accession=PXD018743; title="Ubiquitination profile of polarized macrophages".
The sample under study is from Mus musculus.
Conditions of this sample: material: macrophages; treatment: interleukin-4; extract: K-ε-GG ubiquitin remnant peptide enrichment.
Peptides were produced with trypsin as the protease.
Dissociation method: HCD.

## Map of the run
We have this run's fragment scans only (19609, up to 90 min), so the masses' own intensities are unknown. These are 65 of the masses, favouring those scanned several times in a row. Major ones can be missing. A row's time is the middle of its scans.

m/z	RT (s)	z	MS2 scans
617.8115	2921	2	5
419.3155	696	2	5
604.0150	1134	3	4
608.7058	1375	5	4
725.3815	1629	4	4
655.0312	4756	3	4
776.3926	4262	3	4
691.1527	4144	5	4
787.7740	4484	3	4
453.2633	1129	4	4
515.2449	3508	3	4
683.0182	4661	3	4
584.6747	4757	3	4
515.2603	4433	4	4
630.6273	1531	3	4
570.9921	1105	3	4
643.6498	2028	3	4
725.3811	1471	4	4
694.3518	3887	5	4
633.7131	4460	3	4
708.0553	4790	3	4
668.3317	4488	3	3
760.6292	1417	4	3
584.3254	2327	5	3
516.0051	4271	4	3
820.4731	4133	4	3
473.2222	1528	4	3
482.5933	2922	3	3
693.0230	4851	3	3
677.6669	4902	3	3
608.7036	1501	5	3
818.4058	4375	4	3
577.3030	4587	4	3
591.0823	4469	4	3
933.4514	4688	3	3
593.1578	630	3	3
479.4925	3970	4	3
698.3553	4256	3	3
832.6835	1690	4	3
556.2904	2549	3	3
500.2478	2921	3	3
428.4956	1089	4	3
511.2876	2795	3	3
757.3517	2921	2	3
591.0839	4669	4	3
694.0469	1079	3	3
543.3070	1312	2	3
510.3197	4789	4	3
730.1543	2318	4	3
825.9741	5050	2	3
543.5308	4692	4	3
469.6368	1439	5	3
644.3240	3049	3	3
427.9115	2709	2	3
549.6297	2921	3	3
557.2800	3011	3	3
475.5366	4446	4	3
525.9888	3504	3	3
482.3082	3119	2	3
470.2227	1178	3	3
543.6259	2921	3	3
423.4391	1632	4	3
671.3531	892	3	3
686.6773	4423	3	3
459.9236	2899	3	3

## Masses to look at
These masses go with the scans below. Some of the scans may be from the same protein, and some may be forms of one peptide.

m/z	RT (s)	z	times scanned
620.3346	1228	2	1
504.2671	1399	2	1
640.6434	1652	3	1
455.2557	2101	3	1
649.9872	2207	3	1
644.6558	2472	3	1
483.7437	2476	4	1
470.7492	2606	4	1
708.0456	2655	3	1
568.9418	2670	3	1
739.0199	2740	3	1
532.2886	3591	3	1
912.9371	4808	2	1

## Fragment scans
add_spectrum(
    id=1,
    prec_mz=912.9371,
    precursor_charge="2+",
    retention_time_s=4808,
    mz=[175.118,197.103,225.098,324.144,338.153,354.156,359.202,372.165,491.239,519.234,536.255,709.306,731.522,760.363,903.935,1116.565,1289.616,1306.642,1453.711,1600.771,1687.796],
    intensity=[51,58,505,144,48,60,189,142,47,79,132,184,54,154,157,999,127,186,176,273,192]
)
Fragment annotation: none
Candidates: unassigned

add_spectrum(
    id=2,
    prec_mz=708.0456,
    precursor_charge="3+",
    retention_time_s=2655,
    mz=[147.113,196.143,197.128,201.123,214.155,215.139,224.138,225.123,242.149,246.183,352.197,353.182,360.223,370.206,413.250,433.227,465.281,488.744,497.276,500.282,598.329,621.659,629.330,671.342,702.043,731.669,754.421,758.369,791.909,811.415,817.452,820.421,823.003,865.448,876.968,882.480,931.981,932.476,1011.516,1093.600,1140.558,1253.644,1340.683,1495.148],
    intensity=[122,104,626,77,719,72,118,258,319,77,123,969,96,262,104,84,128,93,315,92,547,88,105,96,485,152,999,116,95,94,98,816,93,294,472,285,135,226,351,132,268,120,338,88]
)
Fragment annotation:
  147.113 y1
  201.123 int. SL
  214.155 a2
  224.138 b2-H2O
  225.123 b2-NH3
  242.149 b2
  246.183 y2
  352.197 b3-H2O
  353.182 b3-NH3
  360.223 y3
  370.206 b3
  413.250 int. LGK[+114.0429]
  433.227 y8-NH3(2+)
  465.281 b4-H2O
  497.276 y4
  500.282 int. LGK[+114.0429]S
  598.329 y5
  702.043 precursor-H2O(3+)
  754.421 y7
  791.909 y13(2+)
  811.415 y14-H2O(2+)
  820.421 y14(2+)
  865.448 y8-NH3
  876.968 y15(2+)
  882.480 y8
  931.981 y16-H2O(2+)
  932.476 y16-NH3(2+)
  1011.516 y9
  1093.600 b9-H2O
  1140.558 y10
  1253.644 y11
  1340.683 y12
Candidates: {"QLQLGK[+114.0429]SLEEQGVTHNVK": "99%"}

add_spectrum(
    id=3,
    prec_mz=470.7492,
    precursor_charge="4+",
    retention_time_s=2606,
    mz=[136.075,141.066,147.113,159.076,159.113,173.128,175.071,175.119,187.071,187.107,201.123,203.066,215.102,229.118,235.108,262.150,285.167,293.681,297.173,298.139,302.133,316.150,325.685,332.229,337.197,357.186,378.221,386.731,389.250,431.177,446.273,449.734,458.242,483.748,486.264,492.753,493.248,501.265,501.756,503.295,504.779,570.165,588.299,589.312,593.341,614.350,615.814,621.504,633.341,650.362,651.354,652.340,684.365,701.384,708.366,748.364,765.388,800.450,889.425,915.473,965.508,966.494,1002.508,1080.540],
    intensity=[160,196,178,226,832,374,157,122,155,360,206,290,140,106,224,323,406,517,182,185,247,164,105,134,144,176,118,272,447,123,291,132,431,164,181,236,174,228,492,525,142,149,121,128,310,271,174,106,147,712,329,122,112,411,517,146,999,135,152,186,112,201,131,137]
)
Fragment annotation:
  147.113 y1
  159.113 int. SV-CO
  173.128 int. IS-CO
  175.071 int. DS-CO
  187.107 int. SV
  201.123 int. IS
  203.066 int. DS
  215.102 int. VD
  229.118 int. LD
  298.139 int. DSL-H2O
  302.133 int. SVD
  316.150 int. DSL
  325.685 y4(2+)
  357.186 int. NK[+114.0429]
  389.250 y2
  431.177 int. DSLD
  449.734 b8-NH3(2+)
  458.242 b8(2+)
  486.264 y3-NH3
  492.753 b9-H2O(2+)
  493.248 b9-NH3(2+)
  501.265 b4
  501.756 b9(2+)
  503.295 y3
  614.350 b5
  615.814 b11(2+)
  633.341 y4-NH3
  650.362 y4
  701.384 b6
  748.364 y5-NH3
  765.388 y5
  800.450 b7
  915.473 b8
  965.508 y7
  1002.508 b9
  1080.540 y8
Candidates: {"KKDEISVDSLDFNK[+114.0429]K": "99%"}

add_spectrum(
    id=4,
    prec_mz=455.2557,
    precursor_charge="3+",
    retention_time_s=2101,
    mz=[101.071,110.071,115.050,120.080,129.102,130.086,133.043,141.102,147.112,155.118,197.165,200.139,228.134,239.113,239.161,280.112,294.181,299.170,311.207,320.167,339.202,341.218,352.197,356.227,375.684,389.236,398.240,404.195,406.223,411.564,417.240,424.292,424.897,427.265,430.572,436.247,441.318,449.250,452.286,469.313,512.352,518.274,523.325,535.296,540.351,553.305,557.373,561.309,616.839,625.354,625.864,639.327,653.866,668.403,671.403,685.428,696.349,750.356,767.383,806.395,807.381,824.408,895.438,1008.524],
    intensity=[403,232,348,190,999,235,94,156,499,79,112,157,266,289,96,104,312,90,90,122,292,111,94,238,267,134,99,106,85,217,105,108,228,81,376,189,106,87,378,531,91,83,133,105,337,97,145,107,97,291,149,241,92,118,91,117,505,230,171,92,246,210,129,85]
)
Fragment annotation:
  101.071 Imm-Q
  120.080 Imm-F
  129.102 y1-H2O
  130.086 y1-NH3
  133.043 Imm-C(cam)
  147.112 y1
  294.181 y2
  299.170 int. NLA
  339.202 b3-NH3
  341.218 int. LNL
  356.227 b3
  404.195 y5-NH3(2+)
  441.318 a4
  449.250 precursor-H2O(3+)
  452.286 b4-NH3
  469.313 b4
  512.352 a5
  523.325 b5-NH3
  540.351 b5
  668.403 b6
  696.349 y4
  807.381 y5-NH3
  824.408 y5
  895.438 y6
  1008.524 y7
Candidates: {"KLNLAQK[+114.0429]C[+57.0215]FK": "99%"}

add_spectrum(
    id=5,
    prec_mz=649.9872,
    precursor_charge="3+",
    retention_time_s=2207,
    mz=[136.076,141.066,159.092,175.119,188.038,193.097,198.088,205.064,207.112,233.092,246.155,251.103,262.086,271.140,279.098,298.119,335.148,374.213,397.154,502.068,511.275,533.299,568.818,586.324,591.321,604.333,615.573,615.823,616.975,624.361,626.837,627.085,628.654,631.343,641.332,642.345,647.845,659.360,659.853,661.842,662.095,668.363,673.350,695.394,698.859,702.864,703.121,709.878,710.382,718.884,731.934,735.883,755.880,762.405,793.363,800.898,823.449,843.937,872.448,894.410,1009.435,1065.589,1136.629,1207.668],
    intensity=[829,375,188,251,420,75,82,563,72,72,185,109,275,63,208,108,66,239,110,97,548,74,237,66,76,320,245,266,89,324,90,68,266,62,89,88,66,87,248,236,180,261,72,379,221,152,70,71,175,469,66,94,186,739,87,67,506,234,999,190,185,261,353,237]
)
Fragment annotation:
  136.076 Imm-Y
  141.066 b2-CH4SO
  175.119 y1
  198.088 b3-CH4SO
  205.064 b2
  233.092 int. YS-H2O
  246.155 y2
  251.103 int. YS
  262.086 b3
  271.140 int. QAA
  374.213 y3
  511.275 y4
  533.299 y8(2+)
  568.818 y9(2+)
  604.333 y10(2+)
  624.361 y5
  628.654 precursor-CH4SO(3+)
  659.853 y11-NH3(2+)
  668.363 y11(2+)
  695.394 y6
  709.878 y12-H2O(2+)
  710.382 y12-NH3(2+)
  718.884 y12(2+)
  762.405 y13(2+)
  823.449 y7
  843.937 y14(2+)
  872.448 y15(2+)
  1065.589 y8
  1136.629 y9
  1207.668 y10
Candidates: {"GM[+15.9949]GYSTQAAK[+114.0429]QALHQAR": "99%"}

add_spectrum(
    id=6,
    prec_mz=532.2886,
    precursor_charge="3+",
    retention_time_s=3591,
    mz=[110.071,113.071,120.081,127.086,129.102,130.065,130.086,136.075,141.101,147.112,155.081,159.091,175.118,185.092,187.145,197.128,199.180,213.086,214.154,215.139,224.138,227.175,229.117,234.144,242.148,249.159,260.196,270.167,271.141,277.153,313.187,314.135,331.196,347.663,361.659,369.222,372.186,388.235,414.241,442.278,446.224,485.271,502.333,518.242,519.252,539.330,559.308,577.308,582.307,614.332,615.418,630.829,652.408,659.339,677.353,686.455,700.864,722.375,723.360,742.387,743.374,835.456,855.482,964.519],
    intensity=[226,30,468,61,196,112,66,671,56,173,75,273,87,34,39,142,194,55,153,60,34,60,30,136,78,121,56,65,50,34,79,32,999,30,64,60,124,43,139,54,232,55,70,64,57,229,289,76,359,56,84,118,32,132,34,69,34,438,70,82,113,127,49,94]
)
Fragment annotation:
  120.081 Imm-F
  129.102 y1-H2O
  130.086 y1-NH3
  136.075 Imm-Y
  147.112 y1
  185.092 int. PS
  213.086 int. DP
  214.154 a2
  224.138 b2-H2O
  229.117 int. ID
  234.144 y2
  242.148 b2
  249.159 int. LY-CO
  277.153 int. LY
  313.187 y3-H2O
  331.196 y3
  372.186 b3-NH3
  446.224 y4
  485.271 int. K[+114.0429]EL
  519.252 int. FK[+114.0429]E
  559.308 y5
  614.332 b4-NH3
  677.353 y10(2+)
  722.375 y6
  742.387 b5-H2O
  743.374 b5-NH3
  835.456 y7
  855.482 b6-H2O
Candidates: {"QLFK[+114.0429]ELYIDPSK": "99%"}

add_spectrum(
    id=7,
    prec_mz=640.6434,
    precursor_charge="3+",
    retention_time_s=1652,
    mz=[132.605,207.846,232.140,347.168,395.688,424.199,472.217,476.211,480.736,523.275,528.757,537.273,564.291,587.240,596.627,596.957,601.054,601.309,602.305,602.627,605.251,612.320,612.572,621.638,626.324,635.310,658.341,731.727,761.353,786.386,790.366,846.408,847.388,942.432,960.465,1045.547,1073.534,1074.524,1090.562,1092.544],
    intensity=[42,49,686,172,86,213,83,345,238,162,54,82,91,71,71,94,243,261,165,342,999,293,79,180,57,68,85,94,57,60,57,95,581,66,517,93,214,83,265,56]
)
Fragment annotation:
  232.140 y2
  347.168 y3
  424.199 y6(2+)
  472.217 b8-NH3(2+)
  476.211 y4
  480.736 b8(2+)
  528.757 b9-NH3(2+)
  537.273 b9(2+)
  587.240 y5-H2O
  602.305 y14(3+)
  605.251 y5
  626.324 b5
  658.341 b10(2+)
  846.408 b7
  847.388 y6
  942.432 b8-H2O
  960.465 b8
  1045.547 a9
  1073.534 b9
  1074.524 y8
Candidates: {"DKRPEGYNLK[+114.0429]EEDGR": "99%"}

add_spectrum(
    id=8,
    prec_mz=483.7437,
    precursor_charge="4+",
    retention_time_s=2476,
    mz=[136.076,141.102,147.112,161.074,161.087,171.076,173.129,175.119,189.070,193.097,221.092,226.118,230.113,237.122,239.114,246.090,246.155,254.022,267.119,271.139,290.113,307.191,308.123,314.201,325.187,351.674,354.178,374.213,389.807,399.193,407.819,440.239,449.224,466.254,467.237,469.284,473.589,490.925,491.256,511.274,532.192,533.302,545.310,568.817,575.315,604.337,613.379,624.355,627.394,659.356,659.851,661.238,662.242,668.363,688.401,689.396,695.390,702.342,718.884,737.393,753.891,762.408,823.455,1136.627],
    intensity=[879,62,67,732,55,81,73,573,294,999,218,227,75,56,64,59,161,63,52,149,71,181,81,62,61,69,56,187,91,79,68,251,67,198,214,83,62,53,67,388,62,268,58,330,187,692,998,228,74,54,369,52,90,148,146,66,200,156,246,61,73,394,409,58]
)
Against scan 5, this peptide measures about 15.99 Da lighter. Shared peaks include that scan's y7, y8(2+), y9, y9(2+), y10(2+), y11(2+), y12(2+) and y13(2+). Moved by the same mass: that scan's b2 to 189.070, b3 to 246.090.
Fragment annotation:
  136.076 Imm-Y
  161.074 a2
  175.119 y1
  189.070 b2
  193.097 int. GY-CO
  221.092 int. GY
  230.113 int. TQ
  246.090 b3
  246.155 y2
  271.139 int. QAA
  290.113 int. GYS-H2O
  308.123 int. GYS
  374.213 y3
  511.274 y4
  533.302 y8(2+)
  568.817 y9(2+)
  604.337 y10(2+)
  624.355 y5
  659.851 y11-NH3(2+)
  668.363 y11(2+)
  695.390 y6
  702.342 b13-H2O(2+)
  718.884 y12(2+)
  753.891 y13-NH3(2+)
  762.408 y13(2+)
  823.455 y7
  1136.627 y9
Candidates: {"GMGYSTQAAK[+114.0429]QALHQAR": "99%"}

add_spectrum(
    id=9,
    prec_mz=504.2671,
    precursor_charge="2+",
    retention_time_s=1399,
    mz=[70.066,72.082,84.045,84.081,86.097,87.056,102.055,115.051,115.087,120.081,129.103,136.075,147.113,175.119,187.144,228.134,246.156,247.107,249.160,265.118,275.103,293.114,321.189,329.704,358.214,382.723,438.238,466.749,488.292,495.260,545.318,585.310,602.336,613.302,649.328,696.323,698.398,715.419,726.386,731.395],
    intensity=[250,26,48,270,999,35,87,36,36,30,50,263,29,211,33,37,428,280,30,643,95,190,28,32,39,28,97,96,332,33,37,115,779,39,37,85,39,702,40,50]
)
Fragment annotation:
  84.045 Imm-E-H2O
  86.097 Imm-L/I
  87.056 Imm-N
  102.055 a1
  136.075 Imm-Y
  175.119 y1
  228.134 int. LN
  246.156 y2
  265.118 a2
  275.103 b2-H2O
  293.114 b2
  358.214 y5(2+)
  488.292 y3
  495.260 precursor-H2O(2+)
  585.310 y4-NH3
  602.336 y4
  698.398 y5-NH3
  715.419 y5
Candidates: {"EYLNK[+114.0429]AR": "99%"}

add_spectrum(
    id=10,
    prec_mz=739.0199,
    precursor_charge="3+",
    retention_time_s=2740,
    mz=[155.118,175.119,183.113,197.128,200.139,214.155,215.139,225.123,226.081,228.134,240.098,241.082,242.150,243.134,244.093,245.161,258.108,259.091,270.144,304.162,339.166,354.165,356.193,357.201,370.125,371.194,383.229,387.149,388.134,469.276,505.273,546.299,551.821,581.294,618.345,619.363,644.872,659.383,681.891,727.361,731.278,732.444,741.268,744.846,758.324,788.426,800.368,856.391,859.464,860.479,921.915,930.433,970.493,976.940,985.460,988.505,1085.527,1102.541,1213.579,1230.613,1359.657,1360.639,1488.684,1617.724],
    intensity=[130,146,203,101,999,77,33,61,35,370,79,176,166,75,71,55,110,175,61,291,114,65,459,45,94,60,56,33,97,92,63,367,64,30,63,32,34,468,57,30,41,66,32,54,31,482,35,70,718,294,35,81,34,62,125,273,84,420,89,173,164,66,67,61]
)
Fragment annotation:
  175.119 y1
  200.139 a2
  214.155 int. LQ-CO
  215.139 int. LE-CO
  225.123 int. LE-H2O
  226.081 int. NE-H2O
  228.134 b2
  240.098 int. EQ-H2O
  241.082 int. EE-H2O
  242.150 int. LQ
  243.134 int. LE
  244.093 int. NE
  258.108 int. EQ
  259.091 int. EE
  304.162 y2
  339.166 b3-NH3
  356.193 b3
  370.125 int. EEE-H2O
  371.194 int. QLE
  387.149 int. EEQ
  388.134 int. EEE
  469.276 b4
  546.299 y3
  581.294 b5-NH3
  659.383 y4
  727.361 b6
  744.846 y11(2+)
  788.426 y5
  800.368 y12-H2O(2+)
  859.464 y6
  921.915 y14-NH3(2+)
  930.433 y14(2+)
  970.493 y7-H2O
  988.505 y7
  1085.527 y8-NH3
  1102.541 y8
  1213.579 y9-NH3
  1230.613 y9
  1359.657 y10
  1488.684 y11
  1617.724 y12
Candidates: {"NLQLEEEEQNEAELK[+114.0429]ER": "99%"}

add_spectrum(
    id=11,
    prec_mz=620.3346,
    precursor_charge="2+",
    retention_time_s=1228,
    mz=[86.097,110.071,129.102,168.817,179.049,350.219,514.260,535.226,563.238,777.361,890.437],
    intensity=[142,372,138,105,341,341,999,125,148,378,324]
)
Fragment annotation:
  86.097 Imm-L/I
  110.071 Imm-H
  129.102 y1-H2O
  350.219 b3
  514.260 y8(2+)
  535.226 y5
  777.361 y6
  890.437 y7
Candidates: {"LVHIK[+114.0429]GNC[+57.0215]GK": "90%"}

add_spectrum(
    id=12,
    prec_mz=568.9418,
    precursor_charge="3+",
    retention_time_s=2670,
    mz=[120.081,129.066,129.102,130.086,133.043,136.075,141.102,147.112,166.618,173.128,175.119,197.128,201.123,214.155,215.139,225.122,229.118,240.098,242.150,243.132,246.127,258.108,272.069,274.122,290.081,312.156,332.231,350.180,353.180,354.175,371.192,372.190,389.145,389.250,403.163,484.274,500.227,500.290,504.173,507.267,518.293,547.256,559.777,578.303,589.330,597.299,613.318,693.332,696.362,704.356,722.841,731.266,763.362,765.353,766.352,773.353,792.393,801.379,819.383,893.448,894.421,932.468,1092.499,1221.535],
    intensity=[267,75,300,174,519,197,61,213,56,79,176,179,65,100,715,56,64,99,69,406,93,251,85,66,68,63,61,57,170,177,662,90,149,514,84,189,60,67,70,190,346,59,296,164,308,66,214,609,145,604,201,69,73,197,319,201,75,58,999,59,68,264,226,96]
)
Fragment annotation:
  129.102 y1-H2O
  130.086 y1-NH3
  133.043 Imm-C(cam)
  147.112 y1
  201.123 int. LD-CO
  214.155 int. QL-CO
  215.139 a2
  225.122 b2-H2O
  229.118 int. LD
  240.098 int. EQ-H2O
  242.150 int. QL
  243.132 b2
  246.127 int. C[+57.0215]L-CO
  258.108 int. EQ
  272.069 int. EC[+57.0215]-H2O
  274.122 int. C[+57.0215]L
  290.081 int. EC[+57.0215]
  353.180 b3-H2O
  354.175 int. EK[+114.0429]-H2O
  371.192 b3
  372.190 int. EK[+114.0429]
  389.145 int. C[+57.0215]LD
  389.250 y2
  403.163 int. LEC[+57.0215]
  484.274 b4
  504.173 int. C[+57.0215]LDD
  518.293 y3
  589.330 y4
  613.318 b5
  704.356 y5
  722.841 y11-H2O(2+)
  773.353 b6
  801.379 y6-H2O
  819.383 y6
  932.468 y7
  1092.499 y8
  1221.535 y9
Candidates: {"LEQLEC[+57.0215]LDDAEK[+114.0429]K": "99%"}

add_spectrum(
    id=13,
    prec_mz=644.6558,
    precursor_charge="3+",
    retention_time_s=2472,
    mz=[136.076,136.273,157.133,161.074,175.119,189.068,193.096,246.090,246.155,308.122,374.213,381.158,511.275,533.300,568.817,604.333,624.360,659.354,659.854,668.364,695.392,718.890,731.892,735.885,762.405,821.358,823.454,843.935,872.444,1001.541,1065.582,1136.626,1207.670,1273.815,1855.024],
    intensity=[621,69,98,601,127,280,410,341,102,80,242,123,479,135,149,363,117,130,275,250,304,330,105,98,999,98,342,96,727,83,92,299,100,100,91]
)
The same neutral mass as scan 8, at another charge and at about the same time. The peaks in common include that scan's y7, y8(2+), y9, y9(2+), y10(2+), y11(2+), y12(2+) and y13(2+).
Fragment annotation:
  136.076 Imm-Y
  161.074 a2
  175.119 y1
  189.068 b2
  246.090 b3
  246.155 y2
  308.122 int. GYS
  374.213 y3
  511.275 y4
  533.300 y8(2+)
  568.817 y9(2+)
  604.333 y10(2+)
  624.360 y5
  659.854 y11-NH3(2+)
  668.364 y11(2+)
  695.392 y6
  718.890 y12(2+)
  762.405 y13(2+)
  823.454 y7
  843.935 y14(2+)
  872.444 y15(2+)
  1065.582 y8
  1136.626 y9
  1207.670 y10
Candidates: {"GMGYSTQAAK[+114.0429]QALHQAR": "99%"}

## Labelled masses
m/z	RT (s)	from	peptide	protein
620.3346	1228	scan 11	LVHIK[+114.0429]GNC[+57.0215]GK	Nub1
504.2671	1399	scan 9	EYLNK[+114.0429]AR	Nub1
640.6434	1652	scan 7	DKRPEGYNLK[+114.0429]EEDGR	Ppp2r2a
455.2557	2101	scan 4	KLNLAQK[+114.0429]C[+57.0215]FK	Nub1
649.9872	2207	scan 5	GM[+15.9949]GYSTQAAK[+114.0429]QALHQAR	Nub1
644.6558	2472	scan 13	GMGYSTQAAK[+114.0429]QALHQAR	Nub1
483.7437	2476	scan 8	GMGYSTQAAK[+114.0429]QALHQAR	Nub1
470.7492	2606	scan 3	KKDEISVDSLDFNK[+114.0429]K	Ppp2r2a (or a close relative)
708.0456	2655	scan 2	QLQLGK[+114.0429]SLEEQGVTHNVK	Nub1
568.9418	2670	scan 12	LEQLEC[+57.0215]LDDAEK[+114.0429]K	Nub1
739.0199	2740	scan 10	NLQLEEEEQNEAELK[+114.0429]ER	Nub1
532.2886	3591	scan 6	QLFK[+114.0429]ELYIDPSK	Nub1
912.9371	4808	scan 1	unknown	-

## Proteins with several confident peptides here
- Scans 2, 4, 5, 6, 8, 9, 10, 11, 12 and 13: 8 peptides of NEDD8 ultimate buster 1 (Nub1, P54729). These scans cover residues 136-153, 169-185, 293-314, 324-333, 360-378 and 440-456 of its 614 residues.
- Scans 3 and 7: 2 peptides of Serine/threonine-protein phosphatase 2A 55 kDa regulatory subunit B alpha isoform (Ppp2r2a, Q6P1F6). These scans cover residues 128-142 and 404-418 of its 447 residues. 1 of the peptides could also come from a close relative.